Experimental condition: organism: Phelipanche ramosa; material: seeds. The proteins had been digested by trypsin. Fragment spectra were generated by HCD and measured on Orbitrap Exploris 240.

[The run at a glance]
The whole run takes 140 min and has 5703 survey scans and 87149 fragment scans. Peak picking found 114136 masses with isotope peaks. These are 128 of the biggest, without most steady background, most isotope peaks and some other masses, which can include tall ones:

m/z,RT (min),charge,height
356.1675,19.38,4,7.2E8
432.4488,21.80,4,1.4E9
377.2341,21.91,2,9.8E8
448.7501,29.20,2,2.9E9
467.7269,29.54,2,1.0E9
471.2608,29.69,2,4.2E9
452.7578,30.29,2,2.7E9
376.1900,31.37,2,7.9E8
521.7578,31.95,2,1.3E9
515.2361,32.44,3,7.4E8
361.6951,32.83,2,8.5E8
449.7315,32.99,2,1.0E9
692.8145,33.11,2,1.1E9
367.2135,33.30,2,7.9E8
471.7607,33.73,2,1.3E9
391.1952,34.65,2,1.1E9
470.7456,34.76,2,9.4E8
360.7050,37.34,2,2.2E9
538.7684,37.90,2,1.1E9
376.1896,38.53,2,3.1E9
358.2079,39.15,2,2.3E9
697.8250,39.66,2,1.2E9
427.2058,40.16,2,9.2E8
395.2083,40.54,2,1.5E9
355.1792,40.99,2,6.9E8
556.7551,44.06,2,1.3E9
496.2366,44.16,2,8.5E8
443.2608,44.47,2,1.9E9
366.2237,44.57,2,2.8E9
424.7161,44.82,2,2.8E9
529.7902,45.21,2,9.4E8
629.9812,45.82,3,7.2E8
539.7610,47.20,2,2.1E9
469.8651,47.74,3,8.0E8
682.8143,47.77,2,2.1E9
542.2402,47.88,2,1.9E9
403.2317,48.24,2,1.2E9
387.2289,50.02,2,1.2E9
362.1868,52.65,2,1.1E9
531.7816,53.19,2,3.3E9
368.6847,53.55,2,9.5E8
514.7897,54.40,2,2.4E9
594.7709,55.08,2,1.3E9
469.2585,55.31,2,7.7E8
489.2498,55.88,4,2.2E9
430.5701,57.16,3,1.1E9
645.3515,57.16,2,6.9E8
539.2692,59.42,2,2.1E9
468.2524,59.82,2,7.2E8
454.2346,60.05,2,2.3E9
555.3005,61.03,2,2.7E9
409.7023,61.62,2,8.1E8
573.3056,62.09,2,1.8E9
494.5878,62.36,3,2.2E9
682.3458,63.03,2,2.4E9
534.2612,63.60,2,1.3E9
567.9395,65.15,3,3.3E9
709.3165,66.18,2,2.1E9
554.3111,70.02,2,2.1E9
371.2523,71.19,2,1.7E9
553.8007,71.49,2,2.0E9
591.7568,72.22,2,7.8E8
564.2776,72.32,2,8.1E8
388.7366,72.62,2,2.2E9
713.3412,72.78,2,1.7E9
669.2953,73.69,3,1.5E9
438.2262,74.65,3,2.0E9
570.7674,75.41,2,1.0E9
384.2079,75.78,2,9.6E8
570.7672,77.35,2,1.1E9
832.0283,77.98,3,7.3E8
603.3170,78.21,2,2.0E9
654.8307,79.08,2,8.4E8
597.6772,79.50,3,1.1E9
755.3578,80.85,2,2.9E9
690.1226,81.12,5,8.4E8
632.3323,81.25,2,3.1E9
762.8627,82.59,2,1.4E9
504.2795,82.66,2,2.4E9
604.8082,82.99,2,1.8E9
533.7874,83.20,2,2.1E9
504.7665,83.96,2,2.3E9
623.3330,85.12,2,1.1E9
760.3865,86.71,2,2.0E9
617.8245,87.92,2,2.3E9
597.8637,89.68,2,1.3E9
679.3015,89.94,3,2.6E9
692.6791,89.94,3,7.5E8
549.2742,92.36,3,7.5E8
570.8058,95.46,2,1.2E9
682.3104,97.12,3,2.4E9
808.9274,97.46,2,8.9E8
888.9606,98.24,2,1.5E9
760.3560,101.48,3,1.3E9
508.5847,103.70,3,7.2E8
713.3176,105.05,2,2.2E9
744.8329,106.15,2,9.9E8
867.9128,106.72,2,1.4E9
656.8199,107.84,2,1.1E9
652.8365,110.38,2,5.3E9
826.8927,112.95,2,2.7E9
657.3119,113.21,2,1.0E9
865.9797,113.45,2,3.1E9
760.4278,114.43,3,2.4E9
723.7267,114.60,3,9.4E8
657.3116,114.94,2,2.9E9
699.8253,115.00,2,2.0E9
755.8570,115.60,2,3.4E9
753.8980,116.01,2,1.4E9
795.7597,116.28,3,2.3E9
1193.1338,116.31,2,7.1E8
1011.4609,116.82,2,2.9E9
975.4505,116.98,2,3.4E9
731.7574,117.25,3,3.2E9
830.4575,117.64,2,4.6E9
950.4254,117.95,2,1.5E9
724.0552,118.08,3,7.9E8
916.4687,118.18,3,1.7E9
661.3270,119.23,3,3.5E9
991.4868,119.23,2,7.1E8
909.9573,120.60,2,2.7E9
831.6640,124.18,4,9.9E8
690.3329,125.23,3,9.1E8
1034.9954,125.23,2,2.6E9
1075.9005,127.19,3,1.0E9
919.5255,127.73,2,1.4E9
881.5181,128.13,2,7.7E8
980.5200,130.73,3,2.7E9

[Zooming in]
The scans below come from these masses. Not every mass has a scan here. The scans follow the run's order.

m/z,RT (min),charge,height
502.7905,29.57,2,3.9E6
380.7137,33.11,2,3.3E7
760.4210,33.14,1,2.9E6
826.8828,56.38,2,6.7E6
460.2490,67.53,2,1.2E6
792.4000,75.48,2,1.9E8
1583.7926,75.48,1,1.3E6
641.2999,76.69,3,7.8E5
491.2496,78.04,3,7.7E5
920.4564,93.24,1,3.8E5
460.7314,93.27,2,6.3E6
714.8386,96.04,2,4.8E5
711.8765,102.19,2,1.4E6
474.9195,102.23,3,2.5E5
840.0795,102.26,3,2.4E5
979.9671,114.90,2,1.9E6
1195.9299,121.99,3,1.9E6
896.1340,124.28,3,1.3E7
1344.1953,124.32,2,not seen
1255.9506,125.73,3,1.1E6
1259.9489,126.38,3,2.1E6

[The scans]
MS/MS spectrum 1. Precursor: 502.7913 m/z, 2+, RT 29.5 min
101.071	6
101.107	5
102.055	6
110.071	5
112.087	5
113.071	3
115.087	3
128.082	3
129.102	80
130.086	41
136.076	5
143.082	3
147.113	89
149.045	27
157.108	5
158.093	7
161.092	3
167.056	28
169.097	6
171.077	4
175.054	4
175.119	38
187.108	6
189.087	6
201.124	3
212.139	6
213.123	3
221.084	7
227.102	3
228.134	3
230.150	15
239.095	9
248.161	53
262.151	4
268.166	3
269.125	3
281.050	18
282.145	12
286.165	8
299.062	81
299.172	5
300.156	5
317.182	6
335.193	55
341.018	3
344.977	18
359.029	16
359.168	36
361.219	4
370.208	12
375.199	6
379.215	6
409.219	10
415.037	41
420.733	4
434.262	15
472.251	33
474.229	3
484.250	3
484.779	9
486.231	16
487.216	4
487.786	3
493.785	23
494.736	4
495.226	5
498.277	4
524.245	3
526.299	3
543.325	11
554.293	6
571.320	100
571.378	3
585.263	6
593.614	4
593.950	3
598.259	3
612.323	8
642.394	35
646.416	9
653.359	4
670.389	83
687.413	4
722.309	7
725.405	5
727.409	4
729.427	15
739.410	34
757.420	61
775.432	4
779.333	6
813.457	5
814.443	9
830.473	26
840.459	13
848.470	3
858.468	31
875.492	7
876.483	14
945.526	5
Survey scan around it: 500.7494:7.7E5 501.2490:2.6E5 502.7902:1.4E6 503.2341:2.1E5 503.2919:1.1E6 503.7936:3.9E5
Match: RSDIVVSTK
Reliability: confident
Peak identities: Imm-K (101.107), Imm-R-17 (112.087), y1-18 (129.102), y1-17 (130.086), y1 (147.113), internal-ST-28 (161.092), internal-VS-18 (169.097), internal-ST-18 (171.077), internal-VS (187.108), internal-ST (189.087), y2-18 (230.150), y2 (248.161), b5(2+) (286.165), y3-18 (317.182), y3 (335.193), b3 (359.168), b7-18(2+) (370.208), b7(2+) (379.215), b8-18(2+) (420.733), y4 (434.262), b4 (472.251), precursor-18(2+) (493.785), a5 (543.325), b5-17 (554.293), b5 (571.320), a6 (642.394), y6 (646.416), b6-17 (653.359), b6 (670.389), a7 (729.427), b7-18 (739.410), b7 (757.420), a8 (830.473), b8-18 (840.459), y8 (848.470), b8 (858.468)

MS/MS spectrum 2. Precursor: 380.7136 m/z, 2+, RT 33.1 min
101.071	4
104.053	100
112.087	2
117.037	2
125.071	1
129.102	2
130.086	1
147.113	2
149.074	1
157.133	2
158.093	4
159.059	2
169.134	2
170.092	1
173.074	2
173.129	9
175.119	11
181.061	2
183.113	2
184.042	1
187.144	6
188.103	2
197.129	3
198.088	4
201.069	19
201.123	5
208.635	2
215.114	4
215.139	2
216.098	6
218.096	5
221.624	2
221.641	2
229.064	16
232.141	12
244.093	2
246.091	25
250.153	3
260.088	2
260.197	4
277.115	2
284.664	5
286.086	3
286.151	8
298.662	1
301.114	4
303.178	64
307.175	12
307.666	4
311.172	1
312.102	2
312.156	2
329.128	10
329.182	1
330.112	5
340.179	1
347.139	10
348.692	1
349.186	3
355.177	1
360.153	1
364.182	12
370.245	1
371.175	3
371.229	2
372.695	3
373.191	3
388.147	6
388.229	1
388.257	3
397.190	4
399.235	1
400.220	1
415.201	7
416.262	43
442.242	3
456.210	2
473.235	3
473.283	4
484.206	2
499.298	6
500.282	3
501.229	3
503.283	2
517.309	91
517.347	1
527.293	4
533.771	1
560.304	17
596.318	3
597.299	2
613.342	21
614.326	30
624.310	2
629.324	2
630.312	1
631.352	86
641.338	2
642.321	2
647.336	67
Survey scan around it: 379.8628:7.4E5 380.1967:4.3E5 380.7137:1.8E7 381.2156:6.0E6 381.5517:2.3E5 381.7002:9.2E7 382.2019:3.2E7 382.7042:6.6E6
Match: ISGDQLK
Reliability: confident
Peak identities: Imm-Q (101.071), y1-18 (129.102), y1-17 (130.086), y1 (147.113), a2 (173.129), b2-18 (183.113), b2 (201.123), y2 (260.197), y3-18 (370.245), y3-17 (371.229), y3 (388.257), a5 (473.235), b5-17 (484.206), b5 (501.229), y4 (503.283), y5 (560.304), y6-18 (629.324), y6-17 (630.312), y6 (647.336)

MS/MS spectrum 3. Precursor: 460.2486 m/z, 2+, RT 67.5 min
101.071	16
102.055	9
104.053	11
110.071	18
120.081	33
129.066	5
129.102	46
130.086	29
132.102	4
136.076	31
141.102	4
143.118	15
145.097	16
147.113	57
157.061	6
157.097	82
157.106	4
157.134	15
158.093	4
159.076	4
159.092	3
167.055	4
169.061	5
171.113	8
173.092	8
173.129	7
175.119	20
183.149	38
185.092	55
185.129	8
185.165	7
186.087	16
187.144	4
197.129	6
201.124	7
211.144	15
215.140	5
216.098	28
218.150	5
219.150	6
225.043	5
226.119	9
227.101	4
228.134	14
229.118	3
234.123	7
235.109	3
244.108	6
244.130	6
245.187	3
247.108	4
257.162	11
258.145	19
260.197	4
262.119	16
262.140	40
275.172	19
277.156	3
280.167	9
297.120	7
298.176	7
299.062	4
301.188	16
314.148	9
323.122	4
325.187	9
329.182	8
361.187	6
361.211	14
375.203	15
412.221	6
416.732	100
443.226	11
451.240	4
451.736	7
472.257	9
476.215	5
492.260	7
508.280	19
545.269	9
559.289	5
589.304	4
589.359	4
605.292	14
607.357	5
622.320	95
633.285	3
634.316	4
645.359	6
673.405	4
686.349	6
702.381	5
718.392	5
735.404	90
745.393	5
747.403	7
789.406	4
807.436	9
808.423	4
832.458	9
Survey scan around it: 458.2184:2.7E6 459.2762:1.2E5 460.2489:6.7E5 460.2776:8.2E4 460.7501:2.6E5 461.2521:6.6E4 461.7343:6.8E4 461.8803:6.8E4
Match: SPINFVDK
Reliability: confident
Peak identities: Imm-F (120.081), y1-18 (129.102), y1-17 (130.086), y1 (147.113), a2 (157.097), internal-PI-28 (183.149), b2 (185.092), internal-PI (211.144), internal-IN (228.134), internal-NF-28 (234.123), y2-18 (244.130), internal-NF (262.119), y2 (262.140), b3-18 (280.167), b3 (298.176), internal-PIN (325.187), internal-NFV (361.187), y3 (361.211), internal-INF (375.203), b4 (412.221), y7(2+) (416.732), precursor-18(2+) (451.240), precursor-17(2+) (451.736), internal-PINF (472.257), internal-NFVD (476.215), y4 (508.280), b5 (559.289), y5-17 (605.292), y5 (622.320), internal-PINFVD (686.349), y6 (735.404), y7 (832.458)

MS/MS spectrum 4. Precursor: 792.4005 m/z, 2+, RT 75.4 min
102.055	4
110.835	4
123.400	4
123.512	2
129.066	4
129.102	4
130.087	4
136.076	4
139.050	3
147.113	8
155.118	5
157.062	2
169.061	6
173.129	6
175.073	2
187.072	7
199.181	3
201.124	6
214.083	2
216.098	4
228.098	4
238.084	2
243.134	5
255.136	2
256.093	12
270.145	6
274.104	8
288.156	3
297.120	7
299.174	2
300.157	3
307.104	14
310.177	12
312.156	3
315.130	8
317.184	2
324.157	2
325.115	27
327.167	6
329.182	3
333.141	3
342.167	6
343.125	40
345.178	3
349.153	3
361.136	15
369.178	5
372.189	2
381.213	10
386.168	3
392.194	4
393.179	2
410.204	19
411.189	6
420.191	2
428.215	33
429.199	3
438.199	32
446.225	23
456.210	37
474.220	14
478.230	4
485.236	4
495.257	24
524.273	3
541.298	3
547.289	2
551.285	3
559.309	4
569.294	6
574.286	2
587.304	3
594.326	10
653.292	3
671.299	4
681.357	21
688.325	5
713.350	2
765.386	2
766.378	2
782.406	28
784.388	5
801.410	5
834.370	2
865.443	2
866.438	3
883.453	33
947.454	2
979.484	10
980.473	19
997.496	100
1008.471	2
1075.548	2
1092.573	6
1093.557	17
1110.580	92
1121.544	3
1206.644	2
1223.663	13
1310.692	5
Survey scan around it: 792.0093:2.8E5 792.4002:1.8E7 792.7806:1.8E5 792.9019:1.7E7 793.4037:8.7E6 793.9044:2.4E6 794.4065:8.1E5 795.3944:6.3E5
Match: EGSSIINTTSVNAYK
Reliability: confident
Peak identities: a1 (102.055), y1-18 (129.102), y1-17 (130.087), Imm-Y (136.076), y1 (147.113), internal-SS-18 (157.062), b2-18 (169.061), internal-SI-28 (173.129), internal-SS (175.073), b2 (187.072), internal-SI (201.124), internal-NT (216.098), b3-18 (256.093), internal-SSI-18 (270.145), b3 (274.104), internal-SSI (288.156), y2 (310.177), internal-INT (329.182), a4 (333.141), b4-18 (343.125), internal-GSSI (345.178), internal-NAY (349.153), b4 (361.136), internal-SVNA (372.189), y3 (381.213), a5 (446.225), b5-18 (456.210), b5 (474.220), y4-17 (478.230), y4 (495.257), a6 (559.309), b6-18 (569.294), b6 (587.304), y5 (594.326), y6 (681.357), y7-17 (765.386), y7 (782.406), b8-18 (784.388), y8-18 (865.443), y8 (883.453), y9-18 (979.484), y9-17 (980.473), y9 (997.496), y10-18 (1092.573), y10-17 (1093.557), y10 (1110.580), y11-17 (1206.644), y11 (1223.663), y12 (1310.692)

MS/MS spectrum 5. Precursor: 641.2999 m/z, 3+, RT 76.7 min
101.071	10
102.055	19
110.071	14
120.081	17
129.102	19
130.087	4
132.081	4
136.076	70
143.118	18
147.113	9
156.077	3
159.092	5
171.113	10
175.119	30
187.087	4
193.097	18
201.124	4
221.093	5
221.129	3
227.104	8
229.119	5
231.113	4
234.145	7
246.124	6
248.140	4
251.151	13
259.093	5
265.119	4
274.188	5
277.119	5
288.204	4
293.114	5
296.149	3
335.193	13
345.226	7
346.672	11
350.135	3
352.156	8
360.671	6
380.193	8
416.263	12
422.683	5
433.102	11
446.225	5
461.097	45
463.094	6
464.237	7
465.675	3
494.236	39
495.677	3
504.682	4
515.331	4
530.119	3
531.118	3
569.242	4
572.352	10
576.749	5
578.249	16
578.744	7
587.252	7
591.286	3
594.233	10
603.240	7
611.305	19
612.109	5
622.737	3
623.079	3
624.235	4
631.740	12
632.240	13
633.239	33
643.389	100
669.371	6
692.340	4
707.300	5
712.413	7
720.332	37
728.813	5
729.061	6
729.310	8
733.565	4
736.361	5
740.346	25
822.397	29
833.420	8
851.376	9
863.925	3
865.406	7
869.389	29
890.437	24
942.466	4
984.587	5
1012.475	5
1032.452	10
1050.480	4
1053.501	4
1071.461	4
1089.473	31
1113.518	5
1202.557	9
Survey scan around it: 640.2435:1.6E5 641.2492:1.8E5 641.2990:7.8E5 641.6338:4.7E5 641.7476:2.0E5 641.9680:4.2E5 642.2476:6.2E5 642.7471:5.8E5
Match: IHENPELGYEEFETSK
Reliability: confident
Peak identities: Imm-E (102.055), Imm-H (110.071), Imm-F (120.081), y1-18 (129.102), y1-17 (130.087), Imm-Y (136.076), y1 (147.113), y2 (234.145), b2 (251.151), b5(2+) (296.149), y3 (335.193), internal-GYE (350.135), b6-17(2+) (352.156), b6(2+) (360.671), b3 (380.193), y4-18 (446.225), y4 (464.237), b4 (494.236), b5 (591.286), y5 (611.305), a6 (692.340), b6 (720.332), y6 (740.346), b7 (833.420), y7-18 (851.376), y7 (869.389), b8 (890.437), y8 (1032.452), b9 (1053.501), y9-18 (1071.461), y9 (1089.473), y10 (1202.557)

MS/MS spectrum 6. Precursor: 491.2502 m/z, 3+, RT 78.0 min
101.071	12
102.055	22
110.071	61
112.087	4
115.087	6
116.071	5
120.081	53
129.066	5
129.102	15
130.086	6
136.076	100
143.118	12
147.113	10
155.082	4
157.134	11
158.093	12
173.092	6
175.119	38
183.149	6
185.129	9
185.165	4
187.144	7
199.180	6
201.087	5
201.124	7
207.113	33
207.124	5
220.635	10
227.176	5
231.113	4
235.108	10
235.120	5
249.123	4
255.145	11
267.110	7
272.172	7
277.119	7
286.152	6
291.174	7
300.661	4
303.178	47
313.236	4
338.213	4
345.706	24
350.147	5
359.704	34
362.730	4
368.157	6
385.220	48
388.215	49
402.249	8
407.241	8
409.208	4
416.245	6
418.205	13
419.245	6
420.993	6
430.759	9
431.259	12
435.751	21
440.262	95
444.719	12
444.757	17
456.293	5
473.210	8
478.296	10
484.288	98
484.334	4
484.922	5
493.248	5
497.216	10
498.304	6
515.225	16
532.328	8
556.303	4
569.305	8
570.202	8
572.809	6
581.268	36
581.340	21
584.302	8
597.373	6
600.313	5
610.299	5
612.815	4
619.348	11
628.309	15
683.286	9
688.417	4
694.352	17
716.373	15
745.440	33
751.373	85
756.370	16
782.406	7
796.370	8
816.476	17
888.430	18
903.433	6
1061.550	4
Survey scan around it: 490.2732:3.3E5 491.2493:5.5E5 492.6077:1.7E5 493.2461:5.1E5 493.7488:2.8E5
Match: EHTFIQFEPAPR
Reliability: confident
Peak identities: Imm-Q (101.071), a1 (102.055), Imm-H (110.071), Imm-R-17 (112.087), Imm-F (120.081), y1-17 (158.093), y1 (175.119), y4(2+) (220.635), y2-17 (255.145), b2 (267.110), y2 (272.172), b3-18 (350.147), b3 (368.157), y4 (440.262), b4-18 (497.216), b4 (515.225), y5 (569.305), a5 (600.313), b5-18 (610.299), b5 (628.309), y6 (716.373), b6 (756.370), b7 (903.433)

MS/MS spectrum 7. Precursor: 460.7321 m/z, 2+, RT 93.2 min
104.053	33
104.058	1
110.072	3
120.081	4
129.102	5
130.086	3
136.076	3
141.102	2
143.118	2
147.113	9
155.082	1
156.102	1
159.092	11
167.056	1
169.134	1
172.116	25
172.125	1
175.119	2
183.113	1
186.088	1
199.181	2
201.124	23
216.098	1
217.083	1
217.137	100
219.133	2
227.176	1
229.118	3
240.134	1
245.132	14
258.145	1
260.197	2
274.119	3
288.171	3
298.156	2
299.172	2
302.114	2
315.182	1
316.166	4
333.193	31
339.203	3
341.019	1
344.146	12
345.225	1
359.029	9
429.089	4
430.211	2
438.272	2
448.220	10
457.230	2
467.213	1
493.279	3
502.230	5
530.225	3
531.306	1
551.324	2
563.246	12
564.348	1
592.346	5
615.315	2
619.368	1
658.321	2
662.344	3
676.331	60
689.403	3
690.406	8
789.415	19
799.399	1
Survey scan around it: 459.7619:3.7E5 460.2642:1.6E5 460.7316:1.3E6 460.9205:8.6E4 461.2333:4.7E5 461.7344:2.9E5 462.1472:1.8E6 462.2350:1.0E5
Match: MILDDWK
Reliability: confident
Peak identities: Imm-M (104.053), y1-18 (129.102), y1-17 (130.086), y1 (147.113), Imm-W (159.092), internal-IL-28 (199.181), internal-LD-28 (201.124), a2 (217.137), internal-IL (227.176), internal-LD (229.118), b2 (245.132), internal-DW-28 (274.119), internal-DW (302.114), y2-18 (315.182), y2-17 (316.166), y2 (333.193), internal-LDD (344.146), y3-18 (430.211), y3 (448.220), internal-ILDD (457.230), internal-LDDW (530.225), y4 (563.246), y5-18 (658.321), y5 (676.331), y6 (789.415)

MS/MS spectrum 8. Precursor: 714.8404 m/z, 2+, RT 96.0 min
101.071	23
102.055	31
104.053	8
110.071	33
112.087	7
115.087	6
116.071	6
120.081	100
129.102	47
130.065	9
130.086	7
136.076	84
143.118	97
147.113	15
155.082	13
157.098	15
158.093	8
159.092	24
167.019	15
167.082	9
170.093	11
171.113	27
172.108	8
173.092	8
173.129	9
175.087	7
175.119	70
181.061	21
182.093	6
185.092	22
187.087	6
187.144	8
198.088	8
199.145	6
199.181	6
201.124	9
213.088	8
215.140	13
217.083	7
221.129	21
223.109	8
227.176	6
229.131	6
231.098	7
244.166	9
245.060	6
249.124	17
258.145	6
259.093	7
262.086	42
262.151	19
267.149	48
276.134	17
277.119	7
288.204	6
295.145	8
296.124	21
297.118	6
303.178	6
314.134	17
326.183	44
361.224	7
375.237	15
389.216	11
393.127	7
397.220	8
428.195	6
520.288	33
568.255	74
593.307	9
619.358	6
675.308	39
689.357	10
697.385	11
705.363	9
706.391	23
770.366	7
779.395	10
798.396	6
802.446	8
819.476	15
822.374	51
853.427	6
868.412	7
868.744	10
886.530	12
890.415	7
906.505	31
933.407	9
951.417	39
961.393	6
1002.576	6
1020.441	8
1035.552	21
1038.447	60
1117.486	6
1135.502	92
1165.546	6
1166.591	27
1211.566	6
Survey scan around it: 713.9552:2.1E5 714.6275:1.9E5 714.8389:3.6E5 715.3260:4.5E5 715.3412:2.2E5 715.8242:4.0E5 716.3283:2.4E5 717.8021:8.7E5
Match: NM(ox)MESLSVPTFR via the M+1 peak
Reliability: confident
Peak identities: Imm-E (102.055), Imm-M (104.053), Imm-R-17 (112.087), Imm-F (120.081), y1-17 (158.093), y1 (175.119), b2-64 (198.088), b2-17 (245.060), b2 (262.086), b3 (393.127), y4 (520.288), y5 (619.358), y6-17 (689.357), y6 (706.391), y7-17 (802.446), y7 (819.476), y8 (906.505), y9 (1035.552), y10 (1166.591)

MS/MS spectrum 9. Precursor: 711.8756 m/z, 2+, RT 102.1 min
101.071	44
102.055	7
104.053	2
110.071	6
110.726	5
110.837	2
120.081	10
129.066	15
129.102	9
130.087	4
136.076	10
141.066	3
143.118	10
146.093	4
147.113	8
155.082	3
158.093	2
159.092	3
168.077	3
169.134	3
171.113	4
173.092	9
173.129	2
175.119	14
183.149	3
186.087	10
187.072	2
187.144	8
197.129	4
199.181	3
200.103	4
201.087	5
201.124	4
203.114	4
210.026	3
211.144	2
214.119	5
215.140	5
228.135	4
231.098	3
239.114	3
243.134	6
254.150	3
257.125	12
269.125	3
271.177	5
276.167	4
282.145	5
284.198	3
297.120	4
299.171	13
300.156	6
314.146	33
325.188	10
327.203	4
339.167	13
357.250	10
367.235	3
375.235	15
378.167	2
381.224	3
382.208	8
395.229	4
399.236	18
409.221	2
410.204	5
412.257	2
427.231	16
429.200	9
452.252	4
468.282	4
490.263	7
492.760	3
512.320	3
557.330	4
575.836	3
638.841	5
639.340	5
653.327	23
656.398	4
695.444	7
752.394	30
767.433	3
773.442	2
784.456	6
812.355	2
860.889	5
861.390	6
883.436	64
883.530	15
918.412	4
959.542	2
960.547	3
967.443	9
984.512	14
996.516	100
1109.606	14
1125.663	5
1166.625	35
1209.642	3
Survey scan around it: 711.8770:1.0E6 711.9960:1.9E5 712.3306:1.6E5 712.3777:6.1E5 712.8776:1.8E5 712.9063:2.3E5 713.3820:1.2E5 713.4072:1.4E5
Match: GAQGIIMVYDVTR
Reliability: confident
Peak identities: a2 (101.071), Imm-M (104.053), b2 (129.066), Imm-Y (136.076), internal-GI-28 (143.118), y1-17 (158.093), internal-GI (171.113), internal-VT-28 (173.129), y1 (175.119), internal-QG (186.087), internal-AQ (200.103), internal-VT (201.124), b3-18 (239.114), b3 (257.125), y2 (276.167), internal-GII (284.198), b4-17 (297.120), internal-QGI (299.171), b4 (314.146), y3 (375.235), internal-VYD (378.167), a5 (399.236), b5-18 (409.221), b5-17 (410.204), internal-QGII (412.257), b5 (427.231), y4 (490.263), y11-18(2+) (638.841), y11-18(2+) iso1 (639.340), y5 (653.327), y6 (752.394), y7 (883.436), y8 (996.516), y9 (1109.606), y10 (1166.625)

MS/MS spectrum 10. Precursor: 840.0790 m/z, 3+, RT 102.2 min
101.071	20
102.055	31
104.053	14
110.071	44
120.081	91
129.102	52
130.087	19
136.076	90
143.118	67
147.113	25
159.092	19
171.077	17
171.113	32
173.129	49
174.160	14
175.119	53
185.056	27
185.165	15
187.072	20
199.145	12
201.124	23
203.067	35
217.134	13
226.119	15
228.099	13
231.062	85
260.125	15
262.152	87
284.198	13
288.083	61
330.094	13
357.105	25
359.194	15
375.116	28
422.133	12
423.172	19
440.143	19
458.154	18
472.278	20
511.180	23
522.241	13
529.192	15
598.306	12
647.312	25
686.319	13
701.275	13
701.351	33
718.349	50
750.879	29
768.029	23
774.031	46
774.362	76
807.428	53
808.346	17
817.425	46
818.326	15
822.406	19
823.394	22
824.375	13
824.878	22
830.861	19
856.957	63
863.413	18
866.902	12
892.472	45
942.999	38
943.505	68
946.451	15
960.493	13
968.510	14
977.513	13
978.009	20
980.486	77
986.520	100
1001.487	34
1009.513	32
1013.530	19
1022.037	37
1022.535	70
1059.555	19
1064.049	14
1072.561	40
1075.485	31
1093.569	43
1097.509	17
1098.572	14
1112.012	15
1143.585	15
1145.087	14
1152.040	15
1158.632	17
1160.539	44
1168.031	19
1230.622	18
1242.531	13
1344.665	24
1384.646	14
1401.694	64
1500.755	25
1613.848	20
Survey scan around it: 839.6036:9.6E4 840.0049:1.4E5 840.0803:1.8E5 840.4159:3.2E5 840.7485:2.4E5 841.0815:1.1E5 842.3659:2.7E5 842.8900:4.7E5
Match: DDGSTASTAVLVGNHLYVANVGDSR
Reliability: confident
Peak identities: Imm-H (110.071), Imm-Y (136.076), internal-AV-28 (143.118), internal-AV (171.113), y1 (175.119), a2 (203.067), b2 (231.062), internal-STA (260.125), y2 (262.152), internal-AVL (284.198), b3 (288.083), b4-18 (357.105), internal-STAV (359.194), b4 (375.116), b5-18 (458.154), b6-18 (529.192), y6 (647.312), y13(2+) (701.351), y7 (718.349), y14(2+) (750.879), y15(2+) (807.428), y8 (817.425), y16(2+) (856.957), y17(2+) (892.472), y18(2+) (942.999), y18(2+) iso1 (943.505), y19-18(2+) (977.513), y19-17(2+) (978.009), y9 (980.486), y19(2+) (986.520), y20-17(2+) (1013.530), y20(2+) (1022.037), y20(2+) iso1 (1022.535), y21-17(2+) (1064.049), y21(2+) (1072.561), y10 (1093.569), y11 (1230.622), y12 (1344.665), y13-17 (1384.646), y13 (1401.694), y14 (1500.755), y15 (1613.848)

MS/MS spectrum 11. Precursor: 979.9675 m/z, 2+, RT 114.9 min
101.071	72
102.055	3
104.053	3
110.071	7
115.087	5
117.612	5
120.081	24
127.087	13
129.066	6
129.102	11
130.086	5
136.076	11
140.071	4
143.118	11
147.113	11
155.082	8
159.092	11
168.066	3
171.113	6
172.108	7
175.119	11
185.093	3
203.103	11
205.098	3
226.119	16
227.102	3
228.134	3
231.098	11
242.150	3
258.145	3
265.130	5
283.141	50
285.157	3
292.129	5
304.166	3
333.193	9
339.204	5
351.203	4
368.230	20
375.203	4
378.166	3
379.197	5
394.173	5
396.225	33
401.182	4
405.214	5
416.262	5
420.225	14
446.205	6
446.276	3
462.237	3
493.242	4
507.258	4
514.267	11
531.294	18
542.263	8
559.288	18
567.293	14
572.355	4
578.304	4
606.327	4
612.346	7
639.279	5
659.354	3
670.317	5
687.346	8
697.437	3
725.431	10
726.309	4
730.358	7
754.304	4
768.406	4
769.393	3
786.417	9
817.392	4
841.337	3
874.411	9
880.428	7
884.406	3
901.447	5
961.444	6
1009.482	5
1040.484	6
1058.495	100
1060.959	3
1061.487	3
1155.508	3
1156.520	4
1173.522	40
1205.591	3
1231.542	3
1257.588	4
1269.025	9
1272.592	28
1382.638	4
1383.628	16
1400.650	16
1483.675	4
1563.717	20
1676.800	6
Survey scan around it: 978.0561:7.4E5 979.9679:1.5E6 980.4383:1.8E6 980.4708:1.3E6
Match: GPQLYQVDPSGSYFSWK
Reliability: confident
Peak identities: Imm-Q (101.071), Imm-F (120.081), a2 (127.087), y1-18 (129.102), y1-17 (130.086), Imm-Y (136.076), y1 (147.113), b2 (155.082), Imm-W (159.092), internal-PS (185.093), internal-PQ (226.119), internal-QV (228.134), internal-QL (242.150), b3-18 (265.130), b3 (283.141), internal-YQ (292.129), y2 (333.193), internal-PQL (339.204), a4 (368.230), b4-17 (379.197), b4 (396.225), internal-QLY (405.214), y3 (420.225), a5 (531.294), b5-17 (542.263), b5 (559.288), y4 (567.293), internal-PSGSYF (639.279), a6 (659.354), b6-17 (670.317), b6 (687.346), y5 (730.358), b7-18 (768.406), b7-17 (769.393), b7 (786.417), y6 (817.392), y7 (874.411), b8 (901.447), y8 (961.444), y9-18 (1040.484), y9 (1058.495), y10-18 (1155.508), y10-18 iso1 (1156.520), y10 (1173.522), y11 (1272.592), y12-18 (1382.638), y12-17 (1383.628), y12 (1400.650), y13 (1563.717), y14 (1676.800)

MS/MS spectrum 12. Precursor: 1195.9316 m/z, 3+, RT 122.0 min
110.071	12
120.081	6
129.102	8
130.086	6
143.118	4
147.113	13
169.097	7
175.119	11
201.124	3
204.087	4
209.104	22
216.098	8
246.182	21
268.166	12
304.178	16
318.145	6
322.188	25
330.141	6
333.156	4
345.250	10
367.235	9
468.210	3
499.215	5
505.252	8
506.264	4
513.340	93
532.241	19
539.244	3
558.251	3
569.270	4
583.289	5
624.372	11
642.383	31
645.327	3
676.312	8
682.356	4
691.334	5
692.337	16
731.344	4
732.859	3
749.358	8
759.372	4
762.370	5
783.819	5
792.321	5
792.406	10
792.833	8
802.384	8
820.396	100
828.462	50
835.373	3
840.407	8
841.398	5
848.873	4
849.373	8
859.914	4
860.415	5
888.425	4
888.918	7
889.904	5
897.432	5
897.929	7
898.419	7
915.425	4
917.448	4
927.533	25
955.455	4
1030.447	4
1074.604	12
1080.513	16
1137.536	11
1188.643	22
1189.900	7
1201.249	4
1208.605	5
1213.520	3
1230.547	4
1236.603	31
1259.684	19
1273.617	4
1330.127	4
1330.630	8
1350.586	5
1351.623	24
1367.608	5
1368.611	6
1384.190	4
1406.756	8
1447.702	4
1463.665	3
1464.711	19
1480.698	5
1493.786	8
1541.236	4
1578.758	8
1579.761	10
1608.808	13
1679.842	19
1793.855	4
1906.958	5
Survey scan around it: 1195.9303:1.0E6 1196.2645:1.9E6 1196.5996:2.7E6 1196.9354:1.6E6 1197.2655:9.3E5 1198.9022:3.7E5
Match: HALPSGEGAPYGVDINTGGIADSFANFVWEPAVVK
Reliability: confident
Peak identities: Imm-H (110.071), Imm-F (120.081), y1-18 (129.102), y1-17 (130.086), y1 (147.113), internal-AP (169.097), b2 (209.104), internal-NT (216.098), y2 (246.182), internal-PAV (268.166), b3-18 (304.178), internal-PYG (318.145), b3 (322.188), internal-NTGG (330.141), internal-FAN (333.156), y3 (345.250), internal-PAVV (367.235), internal-PSGEGA (499.215), y5 (513.340), internal-PYGVD (532.241), b12(2+) (569.270), y6-18 (624.372), y6 (642.383), internal-PYGVDI (645.327), b14(2+) (676.312), b7 (692.337), b8-18 (731.344), b15(2+) (732.859), b8 (749.358), a9 (792.406), b9-18 (802.384), b9 (820.396), y7 (828.462), b17(2+) (840.407), b18-18(2+) (859.914), b18-18(2+) iso1 (860.415), b19-18(2+) (888.425), b19-17(2+) (888.918), b19(2+) (897.432), b19(2+) iso1 (897.929), b10 (917.448), y8 (927.533), y9 (1074.604), b11 (1080.513), b12 (1137.536), y10 (1188.643), a13 (1208.605), b13 (1236.603), y11 (1259.684), b27(2+) (1330.127), b27(2+) iso1 (1330.630), b14 (1351.623), y12 (1406.756), b15 (1464.711), y13 (1493.786), b16 (1578.758), b16 iso1 (1579.761), y14 (1608.808), y15 (1679.842), b19 (1793.855)

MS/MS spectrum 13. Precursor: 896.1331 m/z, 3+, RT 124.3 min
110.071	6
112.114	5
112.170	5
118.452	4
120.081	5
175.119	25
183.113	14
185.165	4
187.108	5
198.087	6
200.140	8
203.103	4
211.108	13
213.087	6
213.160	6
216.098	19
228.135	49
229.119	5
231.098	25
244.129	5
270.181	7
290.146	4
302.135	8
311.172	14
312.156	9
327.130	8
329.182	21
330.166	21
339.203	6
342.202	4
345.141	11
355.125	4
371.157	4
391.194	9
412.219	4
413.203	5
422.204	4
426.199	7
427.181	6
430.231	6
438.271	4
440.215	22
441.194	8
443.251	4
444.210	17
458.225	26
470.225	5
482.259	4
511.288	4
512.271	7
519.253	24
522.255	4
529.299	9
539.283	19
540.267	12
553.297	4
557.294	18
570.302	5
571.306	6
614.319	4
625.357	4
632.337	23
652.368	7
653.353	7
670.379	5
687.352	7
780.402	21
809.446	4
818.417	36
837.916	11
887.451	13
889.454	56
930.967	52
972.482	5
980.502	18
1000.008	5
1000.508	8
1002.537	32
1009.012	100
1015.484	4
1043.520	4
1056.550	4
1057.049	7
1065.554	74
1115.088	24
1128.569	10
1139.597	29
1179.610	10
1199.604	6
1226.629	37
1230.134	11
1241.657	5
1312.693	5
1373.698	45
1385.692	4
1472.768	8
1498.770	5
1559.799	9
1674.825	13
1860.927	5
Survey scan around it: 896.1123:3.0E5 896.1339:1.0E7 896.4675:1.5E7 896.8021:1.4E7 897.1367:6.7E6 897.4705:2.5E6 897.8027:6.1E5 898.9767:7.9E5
Match: VNTEILGVSVDSVFSHLAWVQTER
Reliability: confident
Peak identities: Imm-H (110.071), Imm-F (120.081), y1 (175.119), internal-VS (187.108), internal-NT-18 (198.087), internal-VQ-28 (200.140), internal-TE-28 (203.103), internal-TE-18 (213.087), internal-NT (216.098), internal-VQ (228.135), internal-TE (231.098), internal-GVS (244.129), internal-LGV (270.181), internal-SVD (302.135), internal-VQT-18 (311.172), internal-NTE-18 (327.130), internal-VQT (329.182), internal-NTE (345.141), b4-18 (426.199), b4-17 (427.181), b4 (444.210), internal-NTEI (458.225), a5 (529.299), b5-18 (539.283), b5-17 (540.267), b5 (557.294), y9(2+) (570.302), y5 (632.337), b6-18 (652.368), b6-17 (653.353), b6 (670.379), y11(2+) (687.352), y13(2+) (780.402), b8-17 (809.446), y6 (818.417), y14(2+) (837.916), y15(2+) (887.451), y7 (889.454), y16(2+) (930.967), y17(2+) (980.502), y18-18(2+) (1000.008), y18-18(2+) iso1 (1000.508), y8 (1002.537), y18(2+) (1009.012), y19-18(2+) (1056.550), y19-17(2+) (1057.049), y19(2+) (1065.554), y9 (1139.597), y10 (1226.629), y11 (1373.698), y12 (1472.768), y13 (1559.799), y14 (1674.825), y16 (1860.927)

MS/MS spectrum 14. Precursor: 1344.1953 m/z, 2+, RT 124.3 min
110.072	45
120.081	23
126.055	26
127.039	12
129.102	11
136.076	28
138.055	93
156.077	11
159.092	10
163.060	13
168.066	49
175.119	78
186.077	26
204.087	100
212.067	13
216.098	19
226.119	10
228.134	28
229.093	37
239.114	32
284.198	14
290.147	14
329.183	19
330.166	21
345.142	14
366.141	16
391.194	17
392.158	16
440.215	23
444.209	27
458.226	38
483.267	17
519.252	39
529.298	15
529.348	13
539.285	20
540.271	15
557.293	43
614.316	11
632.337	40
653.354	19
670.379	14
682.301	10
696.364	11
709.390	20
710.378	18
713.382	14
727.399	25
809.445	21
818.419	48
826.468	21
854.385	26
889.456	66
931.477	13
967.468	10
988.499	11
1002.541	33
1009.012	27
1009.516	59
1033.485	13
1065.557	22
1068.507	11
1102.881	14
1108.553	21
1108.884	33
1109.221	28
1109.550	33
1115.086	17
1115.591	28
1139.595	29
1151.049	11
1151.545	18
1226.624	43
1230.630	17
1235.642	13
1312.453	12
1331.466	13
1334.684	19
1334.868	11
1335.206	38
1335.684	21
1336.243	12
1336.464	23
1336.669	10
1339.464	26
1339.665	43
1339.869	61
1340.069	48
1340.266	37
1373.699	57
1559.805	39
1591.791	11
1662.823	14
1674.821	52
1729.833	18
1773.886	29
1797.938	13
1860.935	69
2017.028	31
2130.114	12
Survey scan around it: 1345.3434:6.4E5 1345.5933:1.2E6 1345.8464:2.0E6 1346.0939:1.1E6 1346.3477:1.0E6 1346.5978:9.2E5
Match: VNTEILGVSVDSVFSHLAWVQTER via the M+1 peak
Reliability: confident
Peak identities: Imm-H (110.072), Imm-F (120.081), Imm-W (159.092), y1 (175.119), internal-NT (216.098), internal-VQ (228.134), internal-ILG (284.198), internal-VQT (329.183), internal-NTE (345.142), b4 (444.209), internal-NTEI (458.226), a5 (529.298), b5-18 (539.285), b5-17 (540.271), b5 (557.293), y5 (632.337), b6-17 (653.354), b6 (670.379), b7-18 (709.390), b7-17 (710.378), b7 (727.399), b8-17 (809.445), y6 (818.419), b8 (826.468), y7 (889.456), y8 (1002.541), y18(2+) (1009.012), y18(2+) iso1 (1009.516), y19(2+) (1065.557), y9 (1139.595), y10 (1226.624), precursor-18(2+) (1334.684), y11 (1373.699), y13 (1559.805), y14 (1674.821), y15 (1773.886), b17 (1797.938), y16 (1860.935), y18 (2017.028), y19 (2130.114)

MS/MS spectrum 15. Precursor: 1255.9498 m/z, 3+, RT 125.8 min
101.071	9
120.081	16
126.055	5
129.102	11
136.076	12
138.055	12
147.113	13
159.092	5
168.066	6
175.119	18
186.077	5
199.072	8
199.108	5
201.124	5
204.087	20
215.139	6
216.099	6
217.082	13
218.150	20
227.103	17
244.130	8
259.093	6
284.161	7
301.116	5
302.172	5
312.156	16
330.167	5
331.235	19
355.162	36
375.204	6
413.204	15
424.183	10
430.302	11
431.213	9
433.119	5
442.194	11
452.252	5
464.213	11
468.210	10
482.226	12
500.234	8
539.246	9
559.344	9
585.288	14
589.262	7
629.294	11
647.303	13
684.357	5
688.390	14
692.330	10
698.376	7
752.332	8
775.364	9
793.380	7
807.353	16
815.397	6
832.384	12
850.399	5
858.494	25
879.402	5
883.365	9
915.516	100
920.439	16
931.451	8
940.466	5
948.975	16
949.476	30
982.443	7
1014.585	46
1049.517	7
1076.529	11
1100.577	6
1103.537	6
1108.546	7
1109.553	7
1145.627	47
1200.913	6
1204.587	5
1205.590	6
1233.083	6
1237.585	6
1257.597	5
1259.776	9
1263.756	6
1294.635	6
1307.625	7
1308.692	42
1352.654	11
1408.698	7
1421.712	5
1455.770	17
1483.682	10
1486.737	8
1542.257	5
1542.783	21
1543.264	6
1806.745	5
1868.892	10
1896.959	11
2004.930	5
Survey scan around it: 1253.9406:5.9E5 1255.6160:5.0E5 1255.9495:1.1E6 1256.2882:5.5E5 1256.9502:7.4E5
Match: ESVNSFQGVLDGKYDDLPEQSFYMVGGIEEVIAK via the M+2 peak
Reliability: fairly confident
Close rivals: ESVN(deam)SFQGVLDGKYDDLPEQSFYMVGGIEEVIAK via the M+1 peak - doubtful
Peak identities (first sequence): Imm-Q (101.071), Imm-F (120.081), y1-18 (129.102), Imm-Y (136.076), y1 (147.113), b2-18 (199.072), internal-PE-28 (199.108), y2-17 (201.124), internal-QS (216.099), b2 (217.082), y2 (218.150), internal-PE (227.103), internal-EE (259.093), y3 (331.235), internal-PEQ (355.162), y4 (430.302), internal-PEQS (442.194), internal-DGKY (464.213), y5 (559.344), internal-PEQSF (589.262), y6 (688.390), internal-PEQSFY (752.332), y8 (858.494), y9 (915.516), y17-17(2+) (940.466), y17(2+) (948.975), y17(2+) iso1 (949.476), y10 (1014.585), y11 (1145.627), y23(2+) (1294.635), y12 (1308.692), y25(2+) (1408.698), y13 (1455.770), y27(2+) (1486.737), y28-17(2+) (1542.257), y14 (1542.783), y17 (1896.959)

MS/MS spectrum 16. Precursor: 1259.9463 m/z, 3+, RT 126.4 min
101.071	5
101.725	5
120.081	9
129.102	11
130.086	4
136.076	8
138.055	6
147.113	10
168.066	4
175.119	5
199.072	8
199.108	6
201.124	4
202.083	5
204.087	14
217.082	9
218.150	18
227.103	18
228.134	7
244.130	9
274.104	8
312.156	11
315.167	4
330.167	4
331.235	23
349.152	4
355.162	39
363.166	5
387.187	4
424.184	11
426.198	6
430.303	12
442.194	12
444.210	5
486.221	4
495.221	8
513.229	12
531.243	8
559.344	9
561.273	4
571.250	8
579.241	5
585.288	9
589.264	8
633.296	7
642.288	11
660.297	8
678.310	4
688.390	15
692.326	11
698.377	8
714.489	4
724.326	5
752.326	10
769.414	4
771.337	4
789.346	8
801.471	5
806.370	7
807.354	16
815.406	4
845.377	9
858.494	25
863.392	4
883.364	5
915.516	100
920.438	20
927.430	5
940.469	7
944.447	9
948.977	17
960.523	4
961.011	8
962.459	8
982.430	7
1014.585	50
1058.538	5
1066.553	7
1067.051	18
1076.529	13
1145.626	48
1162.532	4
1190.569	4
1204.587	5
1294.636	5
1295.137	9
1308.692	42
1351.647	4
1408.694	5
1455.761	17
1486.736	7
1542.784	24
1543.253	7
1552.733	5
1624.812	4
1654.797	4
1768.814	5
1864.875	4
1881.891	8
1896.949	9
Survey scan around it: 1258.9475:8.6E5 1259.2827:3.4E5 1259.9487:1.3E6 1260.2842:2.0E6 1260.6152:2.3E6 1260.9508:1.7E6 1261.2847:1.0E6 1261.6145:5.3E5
Match: E(me)SVNSFQGVLDGKYDDLPEQSFYMVGGIEEVIAK
Reliability: tentative
Peak identities: Imm-Q (101.071), Imm-F (120.081), y1-18 (129.102), y1-17 (130.086), Imm-Y (136.076), y1 (147.113), internal-PE-28 (199.108), y2-17 (201.124), internal-NS (202.083), y2 (218.150), internal-PE (227.103), internal-GGI (228.134), b3-18 (312.156), b3 (330.167), y3 (331.235), internal-NSF (349.152), internal-PEQ (355.162), internal-SFQ (363.166), b4-18 (426.198), y4 (430.303), internal-PEQS (442.194), b4 (444.210), b5-18 (513.229), b5 (531.243), y5 (559.344), internal-PEQSF (589.264), b6-18 (660.297), b6 (678.310), y6 (688.390), internal-PEQSFY (752.326), b7-17 (789.346), y7 (801.471), b7 (806.370), b8-18 (845.377), y8 (858.494), b8 (863.392), y9 (915.516), y17-17(2+) (940.469), b9-18 (944.447), y17(2+) (948.977), b9 (962.459), y10 (1014.585), y11 (1145.626), b11 (1190.569), y23(2+) (1294.636), y23(2+) iso1 (1295.137), y12 (1308.692), y25(2+) (1408.694), y13 (1455.761), y27(2+) (1486.736), y14 (1542.784), b16 (1768.814), b17-17 (1864.875), b17 (1881.891), y17 (1896.949)

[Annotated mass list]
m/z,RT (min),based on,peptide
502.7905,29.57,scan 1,RSDIVVSTK
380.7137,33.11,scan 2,ISGDQLK
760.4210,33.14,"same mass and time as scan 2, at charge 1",ISGDQLK
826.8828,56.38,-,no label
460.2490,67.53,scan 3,SPINFVDK
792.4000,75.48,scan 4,EGSSIINTTSVNAYK
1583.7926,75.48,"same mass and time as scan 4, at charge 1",EGSSIINTTSVNAYK
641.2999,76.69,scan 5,IHENPELGYEEFETSK
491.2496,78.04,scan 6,EHTFIQFEPAPR
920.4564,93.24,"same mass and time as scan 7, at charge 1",MILDDWK
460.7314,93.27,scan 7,MILDDWK
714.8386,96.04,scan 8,NM(ox)MESLSVPTFR via the M+1 peak
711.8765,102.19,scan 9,GAQGIIMVYDVTR
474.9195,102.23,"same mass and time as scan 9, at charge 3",GAQGIIMVYDVTR
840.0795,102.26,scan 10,DDGSTASTAVLVGNHLYVANVGDSR
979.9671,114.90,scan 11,GPQLYQVDPSGSYFSWK
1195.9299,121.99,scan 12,HALPSGEGAPYGVDINTGGIADSFANFVWEPAVVK
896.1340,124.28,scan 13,VNTEILGVSVDSVFSHLAWVQTER
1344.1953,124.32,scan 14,VNTEILGVSVDSVFSHLAWVQTER via the M+1 peak
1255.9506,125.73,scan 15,ESVNSFQGVLDGKYDDLPEQSFYMVGGIEEVIAK via the M+2 peak
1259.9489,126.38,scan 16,E(me)SVNSFQGVLDGKYDDLPEQSFYMVGGIEEVIAK (only a guess)